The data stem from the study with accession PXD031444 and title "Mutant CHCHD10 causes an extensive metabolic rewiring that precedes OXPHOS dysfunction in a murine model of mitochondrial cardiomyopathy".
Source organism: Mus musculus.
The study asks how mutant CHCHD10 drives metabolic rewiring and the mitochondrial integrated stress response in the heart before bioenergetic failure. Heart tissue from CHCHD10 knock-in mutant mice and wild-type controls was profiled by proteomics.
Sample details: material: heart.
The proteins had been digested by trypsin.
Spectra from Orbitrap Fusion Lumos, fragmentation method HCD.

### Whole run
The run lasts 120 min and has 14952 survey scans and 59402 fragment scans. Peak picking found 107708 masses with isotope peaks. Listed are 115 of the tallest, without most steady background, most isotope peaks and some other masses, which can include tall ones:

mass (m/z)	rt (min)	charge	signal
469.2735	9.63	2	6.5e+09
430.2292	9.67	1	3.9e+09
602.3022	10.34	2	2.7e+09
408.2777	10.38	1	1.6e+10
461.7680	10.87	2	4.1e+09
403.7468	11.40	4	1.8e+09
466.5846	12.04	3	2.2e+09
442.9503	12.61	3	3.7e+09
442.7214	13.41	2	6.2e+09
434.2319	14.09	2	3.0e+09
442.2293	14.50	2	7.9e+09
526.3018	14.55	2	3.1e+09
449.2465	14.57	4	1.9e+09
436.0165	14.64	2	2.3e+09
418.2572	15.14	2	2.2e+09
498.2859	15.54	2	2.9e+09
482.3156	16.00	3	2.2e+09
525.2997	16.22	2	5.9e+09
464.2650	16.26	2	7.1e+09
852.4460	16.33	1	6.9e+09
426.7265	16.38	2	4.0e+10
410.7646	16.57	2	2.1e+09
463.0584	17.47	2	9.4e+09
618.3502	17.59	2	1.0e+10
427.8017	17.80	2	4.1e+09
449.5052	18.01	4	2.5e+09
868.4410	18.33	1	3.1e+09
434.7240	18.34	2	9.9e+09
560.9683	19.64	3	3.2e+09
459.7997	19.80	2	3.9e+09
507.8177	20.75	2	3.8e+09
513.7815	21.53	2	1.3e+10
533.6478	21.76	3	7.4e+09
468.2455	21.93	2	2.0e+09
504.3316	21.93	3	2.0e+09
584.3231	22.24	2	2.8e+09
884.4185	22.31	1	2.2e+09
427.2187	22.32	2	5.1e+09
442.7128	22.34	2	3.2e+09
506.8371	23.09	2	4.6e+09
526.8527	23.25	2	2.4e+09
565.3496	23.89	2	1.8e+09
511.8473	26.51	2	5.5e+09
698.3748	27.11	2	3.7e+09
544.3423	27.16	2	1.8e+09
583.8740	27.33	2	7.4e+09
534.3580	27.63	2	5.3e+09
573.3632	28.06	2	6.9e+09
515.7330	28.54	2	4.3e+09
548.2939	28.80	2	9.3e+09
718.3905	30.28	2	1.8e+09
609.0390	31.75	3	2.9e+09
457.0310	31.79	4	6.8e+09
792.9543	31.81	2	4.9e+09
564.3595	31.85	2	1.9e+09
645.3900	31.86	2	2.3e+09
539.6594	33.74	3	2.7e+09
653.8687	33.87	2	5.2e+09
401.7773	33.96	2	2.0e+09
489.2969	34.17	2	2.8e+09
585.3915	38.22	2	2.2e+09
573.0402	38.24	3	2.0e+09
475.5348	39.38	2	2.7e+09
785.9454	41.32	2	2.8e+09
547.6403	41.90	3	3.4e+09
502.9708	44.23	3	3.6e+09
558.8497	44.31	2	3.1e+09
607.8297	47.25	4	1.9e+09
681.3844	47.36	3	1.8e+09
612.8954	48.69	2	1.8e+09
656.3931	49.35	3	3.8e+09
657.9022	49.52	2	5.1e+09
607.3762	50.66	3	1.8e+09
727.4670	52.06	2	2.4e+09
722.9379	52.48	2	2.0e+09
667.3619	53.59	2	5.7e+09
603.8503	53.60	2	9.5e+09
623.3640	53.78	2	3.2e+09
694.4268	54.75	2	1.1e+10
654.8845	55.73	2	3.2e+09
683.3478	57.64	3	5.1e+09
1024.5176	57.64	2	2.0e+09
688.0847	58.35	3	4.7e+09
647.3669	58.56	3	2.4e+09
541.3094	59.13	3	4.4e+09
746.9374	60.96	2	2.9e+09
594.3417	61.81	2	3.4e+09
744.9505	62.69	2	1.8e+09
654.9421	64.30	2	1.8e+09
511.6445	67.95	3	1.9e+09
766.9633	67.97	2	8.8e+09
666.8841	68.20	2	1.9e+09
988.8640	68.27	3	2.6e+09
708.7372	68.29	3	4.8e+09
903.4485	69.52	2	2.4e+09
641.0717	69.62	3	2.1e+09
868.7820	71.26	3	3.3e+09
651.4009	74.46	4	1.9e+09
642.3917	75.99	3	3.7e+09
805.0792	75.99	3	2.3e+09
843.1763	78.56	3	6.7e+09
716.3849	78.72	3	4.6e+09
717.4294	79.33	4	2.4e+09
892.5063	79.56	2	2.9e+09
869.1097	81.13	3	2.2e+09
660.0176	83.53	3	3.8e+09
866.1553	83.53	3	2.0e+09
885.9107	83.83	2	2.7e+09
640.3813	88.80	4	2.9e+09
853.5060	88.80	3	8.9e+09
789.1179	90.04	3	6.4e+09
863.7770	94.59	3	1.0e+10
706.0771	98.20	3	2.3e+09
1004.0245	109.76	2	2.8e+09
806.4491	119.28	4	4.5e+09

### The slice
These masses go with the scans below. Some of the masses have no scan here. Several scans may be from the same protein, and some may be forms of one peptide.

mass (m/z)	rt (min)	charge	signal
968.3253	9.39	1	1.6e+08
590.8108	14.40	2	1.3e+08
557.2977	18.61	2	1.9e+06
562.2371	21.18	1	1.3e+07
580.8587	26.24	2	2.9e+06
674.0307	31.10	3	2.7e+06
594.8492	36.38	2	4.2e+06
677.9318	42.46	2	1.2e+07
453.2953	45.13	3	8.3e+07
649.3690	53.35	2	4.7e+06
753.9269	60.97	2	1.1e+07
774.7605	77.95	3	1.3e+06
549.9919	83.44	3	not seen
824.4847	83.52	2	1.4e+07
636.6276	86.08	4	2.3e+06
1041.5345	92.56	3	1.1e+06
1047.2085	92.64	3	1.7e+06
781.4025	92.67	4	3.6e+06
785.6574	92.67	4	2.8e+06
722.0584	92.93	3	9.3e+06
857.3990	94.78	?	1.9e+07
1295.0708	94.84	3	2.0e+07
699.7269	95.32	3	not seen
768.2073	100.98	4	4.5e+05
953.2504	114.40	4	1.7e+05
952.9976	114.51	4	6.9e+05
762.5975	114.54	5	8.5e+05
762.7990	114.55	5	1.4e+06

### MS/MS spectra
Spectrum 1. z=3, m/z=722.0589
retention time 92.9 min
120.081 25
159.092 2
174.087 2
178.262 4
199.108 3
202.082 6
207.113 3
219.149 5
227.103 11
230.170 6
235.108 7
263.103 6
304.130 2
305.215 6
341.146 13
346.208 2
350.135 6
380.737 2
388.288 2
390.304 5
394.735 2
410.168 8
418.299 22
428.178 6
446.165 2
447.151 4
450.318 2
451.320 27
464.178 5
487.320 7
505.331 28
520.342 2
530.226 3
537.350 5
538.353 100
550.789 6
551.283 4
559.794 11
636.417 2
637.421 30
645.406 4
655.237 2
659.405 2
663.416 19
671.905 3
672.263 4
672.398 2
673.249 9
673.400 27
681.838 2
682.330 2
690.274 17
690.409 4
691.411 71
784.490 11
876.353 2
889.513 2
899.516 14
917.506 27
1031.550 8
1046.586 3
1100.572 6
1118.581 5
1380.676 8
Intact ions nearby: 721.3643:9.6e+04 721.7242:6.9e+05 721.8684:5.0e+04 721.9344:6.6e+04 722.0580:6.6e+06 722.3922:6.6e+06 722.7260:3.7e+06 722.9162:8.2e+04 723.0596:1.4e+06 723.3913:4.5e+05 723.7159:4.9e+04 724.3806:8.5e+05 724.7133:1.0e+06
Matches:
1) [+304.2071]-ISWPENSFDFVSK[+304.2071] (0.99)
Fragment assignments: 451.32 y1, 538.35 y2, 637.42 y3, 784.49 y4, 899.52 y5, 1046.59 y6, 418.30 b1, 505.33 b2, 691.41 b3, 917.51 b5, 1031.55 b6, 1118.58 b7, 1380.68 b9, 520.34 y2-H2O, 487.32 b2-H2O, 673.40 b3-H2O, 1100.57 b7-H2O, 390.30 a1, 663.42 a3, 889.51 a5, 174.09 NS-CO internal, 199.11 PE-CO internal, 202.08 NS internal, 207.11 SF-CO internal, 227.10 PE internal, 235.11 SF internal, 263.10 FD internal, 341.15 PEN internal, 350.14 SFD internal, 428.18 PENS internal, 464.18 NSFD internal, 690.27 PENSFD internal, 120.08 F immonium, 159.09 W immonium, 305.22 tag ion

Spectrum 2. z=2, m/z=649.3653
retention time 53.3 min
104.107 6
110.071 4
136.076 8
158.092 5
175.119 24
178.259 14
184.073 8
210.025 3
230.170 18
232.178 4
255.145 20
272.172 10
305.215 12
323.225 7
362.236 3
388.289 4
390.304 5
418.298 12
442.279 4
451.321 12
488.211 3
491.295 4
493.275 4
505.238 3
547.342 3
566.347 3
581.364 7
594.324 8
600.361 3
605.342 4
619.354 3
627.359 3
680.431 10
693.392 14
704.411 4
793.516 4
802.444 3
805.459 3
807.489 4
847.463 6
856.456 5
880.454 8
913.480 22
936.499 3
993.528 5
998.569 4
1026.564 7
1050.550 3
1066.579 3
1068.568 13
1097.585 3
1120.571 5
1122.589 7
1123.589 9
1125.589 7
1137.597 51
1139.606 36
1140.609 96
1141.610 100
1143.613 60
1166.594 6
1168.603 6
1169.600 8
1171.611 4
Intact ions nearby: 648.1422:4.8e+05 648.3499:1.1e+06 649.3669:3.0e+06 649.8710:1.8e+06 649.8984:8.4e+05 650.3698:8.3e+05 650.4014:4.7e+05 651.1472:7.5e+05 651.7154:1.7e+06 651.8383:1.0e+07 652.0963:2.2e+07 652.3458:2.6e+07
Matches:
1) [+304.2071]-GMTVYGLPR (0.99)
Fragment assignments: 175.12 y1, 272.17 y2, 442.28 y4, 605.34 y5, 704.41 y6, 805.46 y7, 936.50 y8, 362.24 b1, 493.28 b2, 594.32 b3, 693.39 b4, 856.46 b5, 913.48 b6, 1026.56 b7, 158.09 y1-NH3, 255.15 y2-NH3, 998.57 a7, 136.08 Y immonium, 305.22 tag ion

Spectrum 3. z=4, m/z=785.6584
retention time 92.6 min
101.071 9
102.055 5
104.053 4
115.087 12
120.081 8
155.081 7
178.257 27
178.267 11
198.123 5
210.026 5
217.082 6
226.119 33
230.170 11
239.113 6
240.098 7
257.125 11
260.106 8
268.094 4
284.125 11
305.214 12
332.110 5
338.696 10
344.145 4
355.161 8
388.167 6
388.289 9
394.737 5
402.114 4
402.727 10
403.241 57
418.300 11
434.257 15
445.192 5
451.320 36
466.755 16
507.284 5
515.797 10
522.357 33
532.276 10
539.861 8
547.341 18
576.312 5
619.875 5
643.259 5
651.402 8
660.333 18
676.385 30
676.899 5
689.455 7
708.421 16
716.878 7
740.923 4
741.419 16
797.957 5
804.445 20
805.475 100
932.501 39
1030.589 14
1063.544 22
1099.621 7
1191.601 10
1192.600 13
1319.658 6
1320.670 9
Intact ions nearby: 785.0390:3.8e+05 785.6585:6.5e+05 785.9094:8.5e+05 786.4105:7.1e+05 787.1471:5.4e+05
Matches:
1) [+304.2071]-ELEQQMQQILDDTSEP[+15.9949]QPGEAK[+304.2071] picked at isotope +1 (0.90)
Fragment assignments: 451.32 y1, 522.36 y2, 651.40 y3, 708.42 y4, 805.48 y5, 403.24 y5++, 434.26 b1, 547.34 b2, 676.39 b3, 804.45 b4, 932.50 b5, 1063.54 b6, 1191.60 b7, 1319.66 b8, 155.08 PG internal, 198.12 QP-CO internal, 217.08 DT internal, 226.12 QP internal, 257.13 QQ internal, 260.11 QM internal, 284.13 PGE internal, 332.11 DDT internal, 344.15 LDD internal, 355.16 PGEA internal, 388.17 QQM internal, 445.19 LDDT internal, 101.07 Q immonium, 102.06 E immonium, 104.05 M immonium, 305.21 tag ion, 1192.60 b7 13C, 1320.67 b8 13C

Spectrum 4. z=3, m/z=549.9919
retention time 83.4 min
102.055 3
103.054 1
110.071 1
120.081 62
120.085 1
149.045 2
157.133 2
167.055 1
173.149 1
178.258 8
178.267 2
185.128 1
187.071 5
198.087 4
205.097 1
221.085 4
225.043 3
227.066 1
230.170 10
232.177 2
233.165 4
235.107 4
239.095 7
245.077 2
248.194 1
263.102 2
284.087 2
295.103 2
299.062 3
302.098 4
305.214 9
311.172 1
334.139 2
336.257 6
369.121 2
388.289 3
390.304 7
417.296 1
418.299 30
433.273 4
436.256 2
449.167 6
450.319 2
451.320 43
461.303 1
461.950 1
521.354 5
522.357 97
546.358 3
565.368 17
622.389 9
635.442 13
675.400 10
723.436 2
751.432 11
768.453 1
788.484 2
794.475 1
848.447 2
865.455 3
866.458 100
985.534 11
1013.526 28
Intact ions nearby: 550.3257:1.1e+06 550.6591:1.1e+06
Matches:
1) [+304.2071]-IFGEDFIAK[+304.2071] (0.99)
Fragment assignments: 451.32 y1, 522.36 y2, 635.44 y3, 418.30 b1, 565.37 b2, 622.39 b3, 751.43 b4, 866.46 b5, 1013.53 b6, 848.45 b5-H2O, 390.30 a1, 723.44 a4, 985.53 a6, 157.13 IA-CO internal, 185.13 IA internal, 187.07 GE internal, 205.10 FG internal, 227.07 ED-H2O internal, 235.11 DF-CO internal, 245.08 ED internal, 263.10 DF internal, 284.09 GED-H2O internal, 302.10 GED internal, 334.14 FGE internal, 449.17 FGED internal, 102.06 E immonium, 120.08 F immonium, 305.21 tag ion

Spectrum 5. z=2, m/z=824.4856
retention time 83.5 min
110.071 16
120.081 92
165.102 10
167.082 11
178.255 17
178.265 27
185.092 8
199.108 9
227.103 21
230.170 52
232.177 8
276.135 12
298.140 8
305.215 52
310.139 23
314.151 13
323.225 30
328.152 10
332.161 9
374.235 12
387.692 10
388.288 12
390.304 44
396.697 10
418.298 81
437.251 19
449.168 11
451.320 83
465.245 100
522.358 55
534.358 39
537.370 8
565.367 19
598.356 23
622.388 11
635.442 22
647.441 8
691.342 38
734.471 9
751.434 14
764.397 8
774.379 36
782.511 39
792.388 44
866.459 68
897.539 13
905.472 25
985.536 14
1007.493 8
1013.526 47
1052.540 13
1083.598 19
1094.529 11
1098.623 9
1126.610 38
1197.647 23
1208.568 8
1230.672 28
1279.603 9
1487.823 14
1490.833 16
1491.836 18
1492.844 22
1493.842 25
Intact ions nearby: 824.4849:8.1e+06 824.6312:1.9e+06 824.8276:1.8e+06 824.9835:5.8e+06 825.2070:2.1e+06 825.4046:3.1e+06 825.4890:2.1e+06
Same neutral mass as scan 4, at another charge and at about the same time. Recurring here: that scan's b2, b3, b4, b5, b6, y1, y2 and y3.
Matches:
1) [+304.2071]-IFGEDFIAK[+304.2071] (0.99)
Fragment assignments: 451.32 y1, 522.36 y2, 635.44 y3, 782.51 y4, 897.54 y5, 1083.60 y7, 1230.67 y8, 418.30 b1, 565.37 b2, 622.39 b3, 751.43 b4, 866.46 b5, 1013.53 b6, 1126.61 b7, 1197.65 b8, 390.30 a1, 537.37 a2, 985.54 a6, 1098.62 a7, 449.17 FGED internal, 120.08 F immonium, 305.22 tag ion

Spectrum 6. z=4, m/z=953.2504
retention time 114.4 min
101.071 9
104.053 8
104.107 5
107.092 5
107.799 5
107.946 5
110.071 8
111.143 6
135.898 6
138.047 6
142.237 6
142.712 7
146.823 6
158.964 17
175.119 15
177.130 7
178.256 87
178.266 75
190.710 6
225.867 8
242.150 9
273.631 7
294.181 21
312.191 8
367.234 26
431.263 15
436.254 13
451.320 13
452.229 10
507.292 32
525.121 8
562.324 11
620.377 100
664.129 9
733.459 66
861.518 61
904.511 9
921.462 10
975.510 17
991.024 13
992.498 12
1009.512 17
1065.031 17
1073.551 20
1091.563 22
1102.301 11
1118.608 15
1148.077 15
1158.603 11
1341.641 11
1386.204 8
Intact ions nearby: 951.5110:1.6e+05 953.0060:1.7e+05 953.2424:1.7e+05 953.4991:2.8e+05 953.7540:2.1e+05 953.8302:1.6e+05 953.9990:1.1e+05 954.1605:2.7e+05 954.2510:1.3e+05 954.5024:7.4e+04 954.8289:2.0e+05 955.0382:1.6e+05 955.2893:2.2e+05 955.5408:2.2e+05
Matches:
1) [+304.2071]-MALIQMGSVEEAVQALIELHNHDLGENHHLR picked at isotope +1 (0.90)
Fragment assignments: 175.12 y1, 562.32 y4, 975.51 y8, 1341.64 y11, 1009.51 y17++, 1073.55 y18++, 1158.60 y20++, 436.25 b1, 507.29 b2, 620.38 b3, 733.46 b4, 861.52 b5, 1065.03 y18-NH3++, 1118.61 b8-H2O, 242.15 IQ internal, 101.07 Q immonium, 104.05 M immonium, 110.07 H immonium

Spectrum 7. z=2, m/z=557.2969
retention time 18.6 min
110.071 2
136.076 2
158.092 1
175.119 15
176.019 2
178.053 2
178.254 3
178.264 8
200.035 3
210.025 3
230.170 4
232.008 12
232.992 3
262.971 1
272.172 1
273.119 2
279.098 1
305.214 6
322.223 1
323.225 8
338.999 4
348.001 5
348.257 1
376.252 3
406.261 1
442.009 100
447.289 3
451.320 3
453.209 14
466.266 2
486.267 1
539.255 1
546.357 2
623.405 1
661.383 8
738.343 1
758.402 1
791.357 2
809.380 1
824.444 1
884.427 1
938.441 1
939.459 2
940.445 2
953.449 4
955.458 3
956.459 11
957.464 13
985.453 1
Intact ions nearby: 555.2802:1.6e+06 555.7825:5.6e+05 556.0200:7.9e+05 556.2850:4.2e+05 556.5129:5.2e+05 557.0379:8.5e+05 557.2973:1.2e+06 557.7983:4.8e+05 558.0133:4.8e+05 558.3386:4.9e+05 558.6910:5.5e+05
Matches:
1) [+304.2071]-AAVDYDR (0.99)
Fragment assignments: 175.12 y1, 453.21 y3, 738.34 y6, 376.25 b1, 447.29 b2, 546.36 b3, 661.38 b4, 824.44 b5, 158.09 y1-NH3, 273.12 y2-NH3, 348.26 a1, 136.08 Y immonium, 305.21 tag ion

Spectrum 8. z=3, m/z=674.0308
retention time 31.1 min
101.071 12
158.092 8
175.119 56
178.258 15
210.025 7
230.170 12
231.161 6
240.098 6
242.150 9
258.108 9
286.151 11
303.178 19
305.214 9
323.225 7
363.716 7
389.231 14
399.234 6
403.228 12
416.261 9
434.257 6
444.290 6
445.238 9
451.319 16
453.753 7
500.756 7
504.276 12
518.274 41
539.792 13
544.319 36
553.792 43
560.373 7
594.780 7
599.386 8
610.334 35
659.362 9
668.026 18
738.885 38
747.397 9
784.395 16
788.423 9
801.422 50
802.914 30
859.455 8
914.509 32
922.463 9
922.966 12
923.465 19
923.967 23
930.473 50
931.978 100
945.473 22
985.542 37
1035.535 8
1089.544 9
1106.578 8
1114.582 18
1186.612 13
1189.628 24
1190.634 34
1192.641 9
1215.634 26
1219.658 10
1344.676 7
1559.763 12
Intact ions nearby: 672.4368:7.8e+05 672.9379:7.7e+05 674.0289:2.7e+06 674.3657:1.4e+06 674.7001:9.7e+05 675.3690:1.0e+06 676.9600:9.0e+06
Matches:
1) [+304.2071]-RSQETEALQEQLQR (0.99)
Fragment assignments: 175.12 y1, 303.18 y2, 416.26 y3, 544.32 y4, 801.42 y6, 914.51 y7, 985.54 y8, 1114.58 y9, 1215.63 y10, 1344.68 y11, 1559.76 y13, 231.16 b1++, 403.23 b4++, 453.75 b5++, 1035.54 b6, 518.27 b6++, 1106.58 b7, 553.79 b7++, 1219.66 b8, 610.33 b8++, 738.89 b10++, 802.91 b11++, 859.46 b12++, 158.09 y1-NH3, 286.15 y2-NH3, 399.23 y3-NH3, 784.40 y6-NH3, 788.42 b4-NH3, 445.24 b5-NH3++, 1089.54 b7-NH3, 668.03 p-H2O+++, 240.10 QE-H2O internal, 242.15 LQ internal, 258.11 QE internal, 101.07 Q immonium, 305.21 tag ion

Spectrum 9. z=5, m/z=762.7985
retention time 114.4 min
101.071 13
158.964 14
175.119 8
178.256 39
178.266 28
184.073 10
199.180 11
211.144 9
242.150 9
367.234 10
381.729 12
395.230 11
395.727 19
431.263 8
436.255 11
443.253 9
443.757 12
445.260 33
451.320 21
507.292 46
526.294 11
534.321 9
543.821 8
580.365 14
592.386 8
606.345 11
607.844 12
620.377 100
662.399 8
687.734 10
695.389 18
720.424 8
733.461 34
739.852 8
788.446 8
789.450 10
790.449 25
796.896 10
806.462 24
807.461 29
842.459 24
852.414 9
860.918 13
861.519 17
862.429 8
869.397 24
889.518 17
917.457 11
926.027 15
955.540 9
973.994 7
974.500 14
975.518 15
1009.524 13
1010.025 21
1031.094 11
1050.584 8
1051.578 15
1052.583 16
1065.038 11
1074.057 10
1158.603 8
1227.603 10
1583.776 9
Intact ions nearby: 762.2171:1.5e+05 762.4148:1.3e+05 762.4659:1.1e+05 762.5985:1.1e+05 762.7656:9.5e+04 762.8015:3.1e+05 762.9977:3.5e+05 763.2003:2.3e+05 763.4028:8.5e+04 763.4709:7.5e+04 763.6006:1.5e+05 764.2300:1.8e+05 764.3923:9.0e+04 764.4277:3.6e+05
Matches:
1) [+304.2071]-MALIQMGSVEEAVQALIELHNHDLGENHHLR picked at isotope +1 (0.98)
Fragment assignments: 175.12 y1, 862.43 y7, 975.52 y8, 1227.60 y10, 739.85 y12++, 860.92 y14++, 917.46 y15++, 973.99 y16++, 1009.52 y17++, 1158.60 y20++, 436.26 b1, 507.29 b2, 620.38 b3, 733.46 b4, 861.52 b5, 1065.04 y18-NH3++, 592.39 a3, 101.07 Q immonium, 974.50 y16++ 13C, 1010.03 y17++ 13C

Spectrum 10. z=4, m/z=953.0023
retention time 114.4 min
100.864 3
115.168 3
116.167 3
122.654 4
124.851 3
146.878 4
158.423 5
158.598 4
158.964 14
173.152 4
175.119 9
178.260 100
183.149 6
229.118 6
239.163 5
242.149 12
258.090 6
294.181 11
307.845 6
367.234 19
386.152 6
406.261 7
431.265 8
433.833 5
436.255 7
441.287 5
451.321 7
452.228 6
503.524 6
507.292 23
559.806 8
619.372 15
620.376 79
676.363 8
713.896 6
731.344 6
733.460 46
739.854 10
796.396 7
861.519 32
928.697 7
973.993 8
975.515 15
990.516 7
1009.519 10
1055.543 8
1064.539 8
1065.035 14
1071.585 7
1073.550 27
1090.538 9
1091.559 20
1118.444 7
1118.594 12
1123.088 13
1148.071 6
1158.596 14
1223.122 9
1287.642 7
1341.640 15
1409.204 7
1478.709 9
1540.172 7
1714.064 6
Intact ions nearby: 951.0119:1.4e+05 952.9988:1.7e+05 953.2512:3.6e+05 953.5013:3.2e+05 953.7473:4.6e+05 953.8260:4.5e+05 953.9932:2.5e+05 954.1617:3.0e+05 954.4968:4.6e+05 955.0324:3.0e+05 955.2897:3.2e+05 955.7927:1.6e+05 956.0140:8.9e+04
Matches:
1) [+304.2071]-MALIQMGSVEEAVQALIELHNHDLGENHHLR (0.90)
Fragment assignments: 175.12 y1, 676.36 y5, 975.52 y8, 1090.54 y9, 1341.64 y11, 1478.71 y12, 739.85 y12++, 796.40 y13++, 973.99 y16++, 1009.52 y17++, 1073.55 y18++, 1123.09 y19++, 1158.60 y20++, 1223.12 y21++, 1287.64 y22++, 1409.20 y25++, 436.26 b1, 507.29 b2, 620.38 b3, 733.46 b4, 861.52 b5, 731.34 y12-NH3++, 1064.54 y18-H2O++, 1065.04 y18-NH3++, 1118.59 b8-H2O, 229.12 VE internal, 242.15 IQ internal

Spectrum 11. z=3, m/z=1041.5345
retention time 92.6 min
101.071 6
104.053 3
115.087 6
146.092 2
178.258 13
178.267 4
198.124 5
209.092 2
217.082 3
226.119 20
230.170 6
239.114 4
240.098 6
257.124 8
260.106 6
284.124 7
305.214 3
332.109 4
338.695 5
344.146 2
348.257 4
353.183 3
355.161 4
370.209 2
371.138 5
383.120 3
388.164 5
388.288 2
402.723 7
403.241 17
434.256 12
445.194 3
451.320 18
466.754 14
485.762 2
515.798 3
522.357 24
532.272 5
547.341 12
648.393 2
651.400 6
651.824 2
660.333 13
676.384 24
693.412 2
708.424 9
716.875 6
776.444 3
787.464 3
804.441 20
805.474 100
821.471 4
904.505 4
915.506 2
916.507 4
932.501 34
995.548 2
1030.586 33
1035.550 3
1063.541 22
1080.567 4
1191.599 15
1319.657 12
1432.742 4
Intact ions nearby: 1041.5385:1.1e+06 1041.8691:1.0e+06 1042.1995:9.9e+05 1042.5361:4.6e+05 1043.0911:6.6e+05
Matches:
1) [+304.2071]-ELEQQMQQILDDTSEPQPGEAK[+304.2071] (0.99)
Fragment assignments: 451.32 y1, 522.36 y2, 651.40 y3, 708.42 y4, 805.47 y5, 403.24 y5++, 1030.59 y7, 515.80 y7++, 434.26 b1, 547.34 b2, 676.38 b3, 804.44 b4, 932.50 b5, 1063.54 b6, 1191.60 b7, 1319.66 b8, 1432.74 b9, 787.46 y5-H2O, 916.51 y6-NH3, 648.39 a3, 776.44 a4, 904.51 a5, 1035.55 a6, 198.12 PQ-CO internal, 217.08 DT internal, 226.12 PQ internal, 257.12 QQ internal, 260.11 QM internal, 284.12 PGE internal, 332.11 DDT internal, 344.15 LDD internal, 355.16 EPQ internal, 370.21 QQI internal, 388.16 QQM internal, 445.19 LDDT internal, 101.07 Q immonium, 104.05 M immonium, 305.21 tag ion

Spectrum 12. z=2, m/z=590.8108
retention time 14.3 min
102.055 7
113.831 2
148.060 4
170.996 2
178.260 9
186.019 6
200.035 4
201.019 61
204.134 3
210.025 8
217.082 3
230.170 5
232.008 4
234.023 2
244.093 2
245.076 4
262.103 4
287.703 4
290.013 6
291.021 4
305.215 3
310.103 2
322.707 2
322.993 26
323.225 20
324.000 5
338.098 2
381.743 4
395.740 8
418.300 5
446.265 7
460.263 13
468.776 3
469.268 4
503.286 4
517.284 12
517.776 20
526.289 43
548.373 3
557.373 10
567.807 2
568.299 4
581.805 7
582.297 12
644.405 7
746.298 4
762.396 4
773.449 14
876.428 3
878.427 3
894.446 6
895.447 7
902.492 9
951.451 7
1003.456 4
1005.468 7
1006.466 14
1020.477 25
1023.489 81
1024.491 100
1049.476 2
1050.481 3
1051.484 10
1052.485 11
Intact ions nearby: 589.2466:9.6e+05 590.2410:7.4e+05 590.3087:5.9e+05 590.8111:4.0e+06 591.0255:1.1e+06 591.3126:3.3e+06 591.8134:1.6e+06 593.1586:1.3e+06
Matches:
1) [+304.2071]-LRSEENE (0.95)
Fragment assignments: 148.06 y1, 262.10 y2, 418.30 b1, 395.74 b4++, 460.26 b5++, 517.28 b6++, 244.09 y2-H2O, 245.08 y2-NH3, 746.30 y6-NH3, 557.37 b2-NH3, 644.41 b3-NH3, 773.45 b4-NH3, 902.49 b5-NH3, 581.81 p-H2O++, 582.30 p-NH3++, 102.06 E immonium, 305.22 tag ion

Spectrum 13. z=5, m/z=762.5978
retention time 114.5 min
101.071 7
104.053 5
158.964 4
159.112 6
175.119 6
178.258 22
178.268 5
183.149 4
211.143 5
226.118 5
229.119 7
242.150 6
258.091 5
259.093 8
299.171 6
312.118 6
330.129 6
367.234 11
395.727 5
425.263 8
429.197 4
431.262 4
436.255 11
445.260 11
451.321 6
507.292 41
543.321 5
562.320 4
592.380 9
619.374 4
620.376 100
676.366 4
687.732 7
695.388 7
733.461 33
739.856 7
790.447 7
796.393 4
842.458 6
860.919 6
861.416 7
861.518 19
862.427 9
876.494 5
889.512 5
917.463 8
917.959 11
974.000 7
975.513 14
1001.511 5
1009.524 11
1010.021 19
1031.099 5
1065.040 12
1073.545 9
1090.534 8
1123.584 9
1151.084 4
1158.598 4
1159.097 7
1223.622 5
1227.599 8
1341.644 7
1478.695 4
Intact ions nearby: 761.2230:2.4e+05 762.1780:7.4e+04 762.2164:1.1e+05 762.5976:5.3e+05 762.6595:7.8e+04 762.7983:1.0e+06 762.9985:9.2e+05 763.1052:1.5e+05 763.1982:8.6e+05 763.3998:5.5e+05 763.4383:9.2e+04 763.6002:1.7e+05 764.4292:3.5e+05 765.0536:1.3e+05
The same neutral mass as scan 10, at another charge and at about the same time. The peaks in common include that scan's y11, y12, y12++, y13++, y16++, y17++, y18++ and y20++.
Matches:
1) [+304.2071]-MALIQMGSVEEAVQALIELHNHDLGENHHLR (0.99)
Fragment assignments: 175.12 y1, 425.26 y3, 562.32 y4, 676.37 y5, 862.43 y7, 975.51 y8, 1090.53 y9, 1227.60 y10, 1341.64 y11, 1478.70 y12, 739.86 y12++, 796.39 y13++, 860.92 y14++, 917.46 y15++, 974.00 y16++, 1009.52 y17++, 1073.55 y18++, 1158.60 y20++, 436.26 b1, 507.29 b2, 620.38 b3, 733.46 b4, 861.52 b5, 1065.04 y18-NH3++, 592.38 a3, 229.12 VE internal, 242.15 IQ internal, 259.09 EE internal, 299.17 AVQ internal, 312.12 EEA-H2O internal, 330.13 EEA internal, 429.20 VEEA internal, 101.07 Q immonium, 104.05 M immonium, 861.42 y14++ 13C, 917.96 y15++ 13C, 1010.02 y17++ 13C, 1159.10 y20++ 13C

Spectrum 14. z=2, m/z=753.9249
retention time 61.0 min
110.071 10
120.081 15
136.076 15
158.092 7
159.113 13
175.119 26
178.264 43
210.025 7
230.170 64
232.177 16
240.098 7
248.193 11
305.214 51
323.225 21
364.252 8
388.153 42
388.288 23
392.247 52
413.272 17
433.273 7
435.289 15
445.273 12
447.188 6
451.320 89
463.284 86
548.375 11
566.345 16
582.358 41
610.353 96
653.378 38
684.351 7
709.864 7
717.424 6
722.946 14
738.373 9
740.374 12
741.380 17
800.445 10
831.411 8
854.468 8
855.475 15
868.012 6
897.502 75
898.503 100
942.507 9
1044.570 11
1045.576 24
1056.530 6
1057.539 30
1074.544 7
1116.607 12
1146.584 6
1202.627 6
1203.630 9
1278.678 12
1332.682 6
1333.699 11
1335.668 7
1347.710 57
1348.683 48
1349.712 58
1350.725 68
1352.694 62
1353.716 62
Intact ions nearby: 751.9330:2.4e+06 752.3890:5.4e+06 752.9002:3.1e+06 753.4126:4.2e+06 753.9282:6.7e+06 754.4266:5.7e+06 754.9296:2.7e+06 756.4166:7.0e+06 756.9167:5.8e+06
Matches:
1) [+304.2071]-SAFPFSDK[+304.2071] (0.99)
Fragment assignments: 451.32 y1, 566.35 y2, 653.38 y3, 800.45 y4, 897.50 y5, 1044.57 y6, 392.25 b1, 463.28 b2, 610.35 b3, 854.47 b5, 1056.53 b7, 445.27 b2-H2O, 364.25 a1, 435.29 a2, 582.36 a3, 447.19 PFSD internal, 120.08 F immonium, 305.21 tag ion

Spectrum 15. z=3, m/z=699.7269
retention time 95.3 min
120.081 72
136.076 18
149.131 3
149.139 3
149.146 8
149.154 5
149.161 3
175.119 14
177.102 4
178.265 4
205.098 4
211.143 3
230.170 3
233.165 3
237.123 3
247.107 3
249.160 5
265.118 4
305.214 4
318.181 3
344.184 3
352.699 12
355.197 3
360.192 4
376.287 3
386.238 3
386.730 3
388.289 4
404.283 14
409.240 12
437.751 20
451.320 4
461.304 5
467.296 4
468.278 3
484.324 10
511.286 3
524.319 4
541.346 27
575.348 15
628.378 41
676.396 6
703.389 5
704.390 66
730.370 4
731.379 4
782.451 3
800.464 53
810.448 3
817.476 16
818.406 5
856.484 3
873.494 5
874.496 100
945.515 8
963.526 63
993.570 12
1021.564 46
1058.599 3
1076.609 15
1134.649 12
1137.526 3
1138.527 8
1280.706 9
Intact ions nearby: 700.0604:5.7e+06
Matches:
1) [+304.2071]-VGNELGFLYTASGPLVR (0.99)
Fragment assignments: 175.12 y1, 484.32 y4, 541.35 y5, 628.38 y6, 800.46 y8, 963.53 y9, 1076.61 y10, 1280.71 y12, 404.28 b1, 461.30 b2, 575.35 b3, 704.39 b4, 817.48 b5, 874.50 b6, 1021.56 b7, 1134.65 b8, 467.30 y4-NH3, 524.32 y5-NH3, 782.45 y8-H2O, 945.52 y9-H2O, 1058.60 y10-H2O, 856.48 b6-H2O, 376.29 a1, 676.40 a4, 993.57 a7, 177.10 GF-CO internal, 205.10 GF internal, 211.14 PL internal, 237.12 YT-CO internal, 247.11 YT-H2O internal, 265.12 YT internal, 318.18 LGF internal, 355.20 SGPL internal, 120.08 F immonium, 136.08 Y immonium, 305.21 tag ion

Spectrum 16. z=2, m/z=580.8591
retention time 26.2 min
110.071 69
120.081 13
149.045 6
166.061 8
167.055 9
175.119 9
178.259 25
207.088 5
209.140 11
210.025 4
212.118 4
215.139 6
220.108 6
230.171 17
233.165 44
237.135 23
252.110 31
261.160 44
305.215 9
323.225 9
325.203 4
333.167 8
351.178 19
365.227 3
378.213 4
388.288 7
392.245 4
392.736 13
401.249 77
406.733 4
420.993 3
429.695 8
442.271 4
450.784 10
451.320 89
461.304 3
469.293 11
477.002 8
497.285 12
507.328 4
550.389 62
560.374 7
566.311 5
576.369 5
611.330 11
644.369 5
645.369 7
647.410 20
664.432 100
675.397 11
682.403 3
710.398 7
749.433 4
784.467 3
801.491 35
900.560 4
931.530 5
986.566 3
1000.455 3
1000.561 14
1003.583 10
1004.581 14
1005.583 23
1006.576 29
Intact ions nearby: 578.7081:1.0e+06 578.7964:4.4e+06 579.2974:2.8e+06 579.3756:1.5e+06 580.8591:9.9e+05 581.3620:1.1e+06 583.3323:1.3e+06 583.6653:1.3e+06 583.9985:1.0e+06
Matches:
1) FLVHNVK[+304.2071] (0.99)
Fragment assignments: 451.32 y1, 550.39 y2, 664.43 y3, 801.49 y4, 401.25 y4++, 900.56 y5, 450.78 y5++, 507.33 y6++, 261.16 b2, 497.29 b4, 611.33 b5, 710.40 b6, 647.41 y3-NH3, 784.47 y4-NH3, 392.74 y4-NH3++, 442.27 y5-NH3++, 233.17 a2, 469.29 a4, 682.40 a6, 209.14 VH-CO internal, 237.14 VH internal, 252.11 HN internal, 351.18 VHN internal, 110.07 H immonium, 120.08 F immonium, 305.22 tag ion

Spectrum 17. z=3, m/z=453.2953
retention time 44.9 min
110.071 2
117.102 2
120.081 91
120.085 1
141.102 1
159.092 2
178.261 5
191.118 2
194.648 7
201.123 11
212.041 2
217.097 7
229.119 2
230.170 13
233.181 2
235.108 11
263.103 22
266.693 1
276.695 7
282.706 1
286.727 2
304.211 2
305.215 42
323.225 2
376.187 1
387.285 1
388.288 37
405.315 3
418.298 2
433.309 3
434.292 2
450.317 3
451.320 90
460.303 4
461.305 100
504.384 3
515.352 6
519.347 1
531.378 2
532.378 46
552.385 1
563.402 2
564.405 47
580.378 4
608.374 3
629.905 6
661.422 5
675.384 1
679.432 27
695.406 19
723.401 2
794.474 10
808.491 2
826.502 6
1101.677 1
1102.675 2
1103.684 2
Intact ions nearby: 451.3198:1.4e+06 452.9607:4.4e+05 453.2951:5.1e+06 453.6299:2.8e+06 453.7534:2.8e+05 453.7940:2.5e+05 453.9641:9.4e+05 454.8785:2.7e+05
Matches: no reliable match

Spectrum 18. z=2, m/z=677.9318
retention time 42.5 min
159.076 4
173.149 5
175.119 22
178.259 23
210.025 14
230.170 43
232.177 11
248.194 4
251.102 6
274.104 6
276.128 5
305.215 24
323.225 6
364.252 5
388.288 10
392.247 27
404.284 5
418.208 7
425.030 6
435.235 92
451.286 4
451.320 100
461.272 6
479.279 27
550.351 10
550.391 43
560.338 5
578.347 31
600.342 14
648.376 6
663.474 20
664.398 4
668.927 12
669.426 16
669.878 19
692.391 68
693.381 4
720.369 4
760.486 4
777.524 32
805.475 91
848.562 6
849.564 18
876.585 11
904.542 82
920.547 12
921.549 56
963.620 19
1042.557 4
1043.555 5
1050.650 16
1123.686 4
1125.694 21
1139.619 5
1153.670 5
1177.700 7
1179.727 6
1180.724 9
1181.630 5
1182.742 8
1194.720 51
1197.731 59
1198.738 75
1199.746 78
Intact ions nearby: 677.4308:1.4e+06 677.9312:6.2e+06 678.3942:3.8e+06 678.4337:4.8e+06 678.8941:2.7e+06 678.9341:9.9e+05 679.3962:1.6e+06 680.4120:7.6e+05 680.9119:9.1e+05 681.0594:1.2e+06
Matches:
1) [+304.2071]-SSVNLVK[+304.2071] (0.99)
Fragment assignments: 451.32 y1, 550.39 y2, 663.47 y3, 876.59 y5, 963.62 y6, 392.25 b1, 479.28 b2, 578.35 b3, 692.39 b4, 805.48 b5, 904.54 b6, 760.49 y4-NH3, 461.27 b2-H2O, 560.34 b3-H2O, 364.25 a1, 451.29 a2, 550.35 a3, 664.40 a4, 668.93 p-H2O++, 305.22 tag ion, 669.43 p-H2O++ 13C

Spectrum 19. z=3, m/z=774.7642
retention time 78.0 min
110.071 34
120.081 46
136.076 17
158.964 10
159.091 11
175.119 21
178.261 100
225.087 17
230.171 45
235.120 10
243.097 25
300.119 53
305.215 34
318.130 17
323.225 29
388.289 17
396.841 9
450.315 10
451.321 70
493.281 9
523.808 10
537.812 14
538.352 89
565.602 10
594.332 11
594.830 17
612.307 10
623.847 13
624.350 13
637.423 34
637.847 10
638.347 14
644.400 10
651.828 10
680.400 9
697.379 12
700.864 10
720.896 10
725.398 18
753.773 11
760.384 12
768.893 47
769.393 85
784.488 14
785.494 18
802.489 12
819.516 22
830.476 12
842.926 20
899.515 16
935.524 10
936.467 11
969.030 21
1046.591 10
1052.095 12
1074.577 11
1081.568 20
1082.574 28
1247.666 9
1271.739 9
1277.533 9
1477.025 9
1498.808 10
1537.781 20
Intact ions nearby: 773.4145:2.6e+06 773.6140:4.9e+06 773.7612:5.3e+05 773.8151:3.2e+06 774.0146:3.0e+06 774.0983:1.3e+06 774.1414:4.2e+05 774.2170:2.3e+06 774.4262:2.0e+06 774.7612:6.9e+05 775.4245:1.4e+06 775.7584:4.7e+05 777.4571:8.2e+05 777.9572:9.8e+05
Matches:
1) [+304.2071]-RISWPENSFDFVSK[+304.2071] picked at isotope +2 (0.99)
Fragment assignments: 451.32 y1, 538.35 y2, 637.42 y3, 784.49 y4, 899.52 y5, 1046.59 y6, 1247.67 y8, 594.33 b7++, 637.85 b8++, 768.89 b10++, 644.40 b3-NH3, 830.48 b4-NH3, 760.38 b10-NH3++, 120.08 F immonium, 159.09 W immonium, 305.22 tag ion, 594.83 b7++ 13C, 638.35 b8++ 13C, 769.39 b10++ 13C, 785.49 y4 13C

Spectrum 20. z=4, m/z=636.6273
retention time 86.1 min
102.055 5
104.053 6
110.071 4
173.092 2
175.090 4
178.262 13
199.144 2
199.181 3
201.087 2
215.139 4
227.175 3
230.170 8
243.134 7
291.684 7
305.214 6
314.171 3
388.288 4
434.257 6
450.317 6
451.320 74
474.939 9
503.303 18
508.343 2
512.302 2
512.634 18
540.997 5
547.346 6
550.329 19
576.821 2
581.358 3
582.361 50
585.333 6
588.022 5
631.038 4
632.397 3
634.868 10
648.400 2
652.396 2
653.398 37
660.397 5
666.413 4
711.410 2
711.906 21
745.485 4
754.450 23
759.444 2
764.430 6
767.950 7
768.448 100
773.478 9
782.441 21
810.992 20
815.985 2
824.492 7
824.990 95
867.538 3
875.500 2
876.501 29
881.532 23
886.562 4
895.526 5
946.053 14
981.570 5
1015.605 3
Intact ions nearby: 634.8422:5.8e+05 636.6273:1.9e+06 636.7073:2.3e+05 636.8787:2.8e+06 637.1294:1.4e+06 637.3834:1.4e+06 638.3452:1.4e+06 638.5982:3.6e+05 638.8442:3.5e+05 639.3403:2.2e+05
Matches:
1) [+304.2071]-ELLTDHRVPGLLLEAMK[+304.2071] (0.99)
Fragment assignments: 451.32 y1, 582.36 y2, 291.68 y2++, 653.40 y3, 782.44 y4, 895.53 y5, 434.26 b1, 547.35 b2, 876.50 b5, 585.33 b7++, 634.87 b8++, 711.91 b10++, 474.94 b10+++, 768.45 b11++, 512.63 b11+++, 824.99 b12++, 550.33 b12+++, 881.53 b13++, 588.02 b13+++, 946.05 b14++, 631.04 b14+++, 981.57 b15++, 764.43 y4-H2O, 576.82 b7-NH3++, 759.44 b11-H2O++, 815.99 b12-H2O++, 173.09 EA-CO internal, 199.18 LL-CO internal, 201.09 EA internal, 215.14 LT internal, 227.18 LL internal, 243.13 LE internal, 314.17 LEA internal, 102.06 E immonium, 104.05 M immonium, 110.07 H immonium, 305.21 tag ion

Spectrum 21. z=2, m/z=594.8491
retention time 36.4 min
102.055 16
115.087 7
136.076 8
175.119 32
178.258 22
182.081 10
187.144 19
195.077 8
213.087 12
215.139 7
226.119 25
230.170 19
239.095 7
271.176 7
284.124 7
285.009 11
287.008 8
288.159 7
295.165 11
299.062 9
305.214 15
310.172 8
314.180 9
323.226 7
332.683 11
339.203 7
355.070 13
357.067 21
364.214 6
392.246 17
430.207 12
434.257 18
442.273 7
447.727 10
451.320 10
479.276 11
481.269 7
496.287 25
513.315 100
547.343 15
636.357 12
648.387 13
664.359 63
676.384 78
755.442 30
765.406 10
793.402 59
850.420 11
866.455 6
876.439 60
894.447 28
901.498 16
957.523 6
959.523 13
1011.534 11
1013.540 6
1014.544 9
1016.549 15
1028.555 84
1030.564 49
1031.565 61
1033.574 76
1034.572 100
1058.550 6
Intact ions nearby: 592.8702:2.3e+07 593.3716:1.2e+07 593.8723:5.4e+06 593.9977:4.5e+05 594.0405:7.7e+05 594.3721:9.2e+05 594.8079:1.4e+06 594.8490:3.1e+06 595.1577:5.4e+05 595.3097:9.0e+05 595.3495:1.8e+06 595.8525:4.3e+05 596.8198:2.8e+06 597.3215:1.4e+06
Matches:
1) [+304.2071]-ELEPQLR (0.98)
Fragment assignments: 175.12 y1, 513.32 y4, 755.44 y6, 434.26 b1, 547.34 b2, 676.38 b3, 901.50 b5, 271.18 y2-NH3, 496.29 y4-NH3, 648.39 a3, 339.20 PQL internal, 102.06 E immonium, 305.21 tag ion

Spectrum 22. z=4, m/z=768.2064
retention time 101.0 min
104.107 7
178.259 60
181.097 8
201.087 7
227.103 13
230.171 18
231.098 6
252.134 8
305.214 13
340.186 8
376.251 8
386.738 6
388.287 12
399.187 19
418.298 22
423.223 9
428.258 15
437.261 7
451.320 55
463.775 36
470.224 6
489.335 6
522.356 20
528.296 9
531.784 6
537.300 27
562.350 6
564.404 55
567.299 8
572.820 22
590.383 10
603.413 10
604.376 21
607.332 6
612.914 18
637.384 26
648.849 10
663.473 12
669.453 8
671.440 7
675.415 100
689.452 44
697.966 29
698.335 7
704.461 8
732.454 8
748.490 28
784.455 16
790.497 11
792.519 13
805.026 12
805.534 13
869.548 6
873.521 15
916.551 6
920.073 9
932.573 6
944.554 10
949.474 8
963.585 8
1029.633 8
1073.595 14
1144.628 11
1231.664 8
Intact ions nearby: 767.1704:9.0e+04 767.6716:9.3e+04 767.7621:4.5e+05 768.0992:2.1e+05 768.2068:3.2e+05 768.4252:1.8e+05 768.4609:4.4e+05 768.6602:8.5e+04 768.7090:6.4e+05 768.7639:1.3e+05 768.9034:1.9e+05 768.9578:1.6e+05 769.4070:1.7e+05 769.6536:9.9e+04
Matches:
1) [+304.2071]-IWAPTAEASTELTGLK[+304.2071]EVIK[+304.2071] (0.99)
Fragment assignments: 451.32 y1, 564.40 y2, 663.47 y3, 792.52 y4, 612.91 y5++, 669.45 y6++, 697.97 y7++, 748.49 y8++, 805.03 y9++, 869.55 y10++, 920.07 y11++, 963.59 y12++, 418.30 b1, 604.38 b2, 675.42 b3, 873.52 b5, 944.55 b6, 1073.60 b7, 1144.63 b8, 1231.66 b9, 689.45 y7-NH3++, 916.55 a6, 201.09 AE internal, 231.10 TE internal, 399.19 PTAE internal, 470.22 PTAEA internal, 562.35 K[+304.2071]E internal, 603.41 GLK[+304.2071] internal, 704.46 TGLK[+304.2071] internal, 732.45 GLK[+304.2071]E internal, 305.21 tag ion, 805.53 y9++ 13C

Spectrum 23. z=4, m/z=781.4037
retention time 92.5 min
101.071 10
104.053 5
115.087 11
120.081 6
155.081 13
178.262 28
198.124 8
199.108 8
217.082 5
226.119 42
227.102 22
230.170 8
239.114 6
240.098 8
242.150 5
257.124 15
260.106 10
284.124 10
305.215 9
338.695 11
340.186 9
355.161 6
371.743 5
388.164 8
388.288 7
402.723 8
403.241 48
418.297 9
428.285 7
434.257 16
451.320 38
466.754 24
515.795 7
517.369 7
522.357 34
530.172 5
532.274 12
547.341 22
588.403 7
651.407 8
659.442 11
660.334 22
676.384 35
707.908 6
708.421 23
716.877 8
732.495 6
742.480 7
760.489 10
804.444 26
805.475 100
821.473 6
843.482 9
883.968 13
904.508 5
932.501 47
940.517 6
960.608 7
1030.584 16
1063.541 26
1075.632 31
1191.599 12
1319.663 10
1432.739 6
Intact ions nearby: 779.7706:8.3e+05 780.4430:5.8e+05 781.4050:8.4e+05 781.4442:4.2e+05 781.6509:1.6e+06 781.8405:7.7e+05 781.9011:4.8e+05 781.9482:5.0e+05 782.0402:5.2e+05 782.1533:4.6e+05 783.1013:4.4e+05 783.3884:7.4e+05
Same neutral mass as scan 11, in a different charge state and at about the same time. Shared peaks include scan 11's b9, y1, y2, y4, y5, y5++, y7 and y7++.
Matches:
1) [+304.2071]-ELEQQMQQILDDTSEPQPGEAK[+304.2071] (0.99)
Fragment assignments: 451.32 y1, 522.36 y2, 708.42 y4, 805.48 y5, 403.24 y5++, 1030.58 y7, 515.80 y7++, 434.26 b1, 547.34 b2, 676.38 b3, 804.44 b4, 932.50 b5, 1063.54 b6, 1191.60 b7, 1319.66 b8, 1432.74 b9, 904.51 a5, 155.08 PG internal, 198.12 PQ-CO internal, 199.11 EP-CO internal, 217.08 DT internal, 226.12 PQ internal, 227.10 EP internal, 242.15 QI internal, 257.12 QQ internal, 260.11 QM internal, 284.12 PGE internal, 355.16 EPQ internal, 388.16 QQM internal, 101.07 Q immonium, 104.05 M immonium, 305.22 tag ion

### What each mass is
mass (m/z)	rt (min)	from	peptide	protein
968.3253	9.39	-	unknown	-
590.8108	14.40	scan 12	[+304.2071]-LRSEENE	Rpl32
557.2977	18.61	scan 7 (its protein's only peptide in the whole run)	[+304.2071]-AAVDYDR	Alyref2 (rests on one peptide)
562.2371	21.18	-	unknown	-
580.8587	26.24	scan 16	FLVHNVK[+304.2071]	Rpl32
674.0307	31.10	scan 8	[+304.2071]-RSQETEALQEQLQR	Rilp
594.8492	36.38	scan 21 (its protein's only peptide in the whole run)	[+304.2071]-ELEPQLR	Alkbh7 (rests on one peptide)
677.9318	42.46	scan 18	[+304.2071]-SSVNLVK[+304.2071]	Hspa12b
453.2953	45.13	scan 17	unknown	-
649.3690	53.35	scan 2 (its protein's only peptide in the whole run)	[+304.2071]-GMTVYGLPR	Cnn1 (rests on one peptide)
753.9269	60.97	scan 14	[+304.2071]-SAFPFSDK[+304.2071]	Clint1
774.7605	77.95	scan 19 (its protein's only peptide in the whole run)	[+304.2071]-RISWPENSFDFVSK[+304.2071] picked at isotope +2	Serhl (rests on one peptide)
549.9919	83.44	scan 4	[+304.2071]-IFGEDFIAK[+304.2071]	Hspa12b
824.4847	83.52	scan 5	[+304.2071]-IFGEDFIAK[+304.2071]	Hspa12b
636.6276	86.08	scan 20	[+304.2071]-ELLTDHRVPGLLLEAMK[+304.2071]	Rilp
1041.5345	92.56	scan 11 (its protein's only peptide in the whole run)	[+304.2071]-ELEQQMQQILDDTSEPQPGEAK[+304.2071]	Cpt1a (rests on one peptide)
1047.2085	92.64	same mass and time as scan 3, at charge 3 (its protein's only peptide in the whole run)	[+304.2071]-ELEQQMQQILDDTSEP[+15.9949]QPGEAK[+304.2071] picked at isotope +1	Cpt1a (rests on one peptide)
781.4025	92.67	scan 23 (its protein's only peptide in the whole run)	[+304.2071]-ELEQQMQQILDDTSEPQPGEAK[+304.2071]	Cpt1a (rests on one peptide)
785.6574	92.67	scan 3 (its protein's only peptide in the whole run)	[+304.2071]-ELEQQMQQILDDTSEP[+15.9949]QPGEAK[+304.2071] picked at isotope +1	Cpt1a (rests on one peptide)
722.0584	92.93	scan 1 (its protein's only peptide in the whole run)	[+304.2071]-ISWPENSFDFVSK[+304.2071]	Serhl (rests on one peptide)
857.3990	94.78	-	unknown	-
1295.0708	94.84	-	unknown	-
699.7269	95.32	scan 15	[+304.2071]-VGNELGFLYTASGPLVR	Lias
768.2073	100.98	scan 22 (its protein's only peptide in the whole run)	[+304.2071]-IWAPTAEASTELTGLK[+304.2071]EVIK[+304.2071]	Dcaf8 (rests on one peptide)
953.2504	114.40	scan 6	[+304.2071]-MALIQMGSVEEAVQALIELHNHDLGENHHLR picked at isotope +1	Ptbp1
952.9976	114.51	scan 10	[+304.2071]-MALIQMGSVEEAVQALIELHNHDLGENHHLR	Ptbp1
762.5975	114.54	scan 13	[+304.2071]-MALIQMGSVEEAVQALIELHNHDLGENHHLR	Ptbp1
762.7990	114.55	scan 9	[+304.2071]-MALIQMGSVEEAVQALIELHNHDLGENHHLR picked at isotope +1	Ptbp1

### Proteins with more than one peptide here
- Scans 1 and 19: 2 peptides of Serine hydrolase-like protein (Serhl, Q9EPB5). These scans cover residues 208-221 of its 311 residues.
- Scans 4, 5 and 18: 2 peptides of Heat shock 70 kDa protein 12B (Hspa12b, Q9CZJ2). These scans cover residues 367-375 and 433-439 of its 685 residues.
- Scans 8 and 20: 2 peptides of Rab-interacting lysosomal protein (Rilp, Q5ND29). These scans cover residues 136-149 and 254-270 of its 369 residues.
- Scans 12 and 16: 2 peptides of Large ribosomal subunit protein eL32 (Rpl32, P62911). These scans cover residues 77-83 and 129-135 of its 135 residues.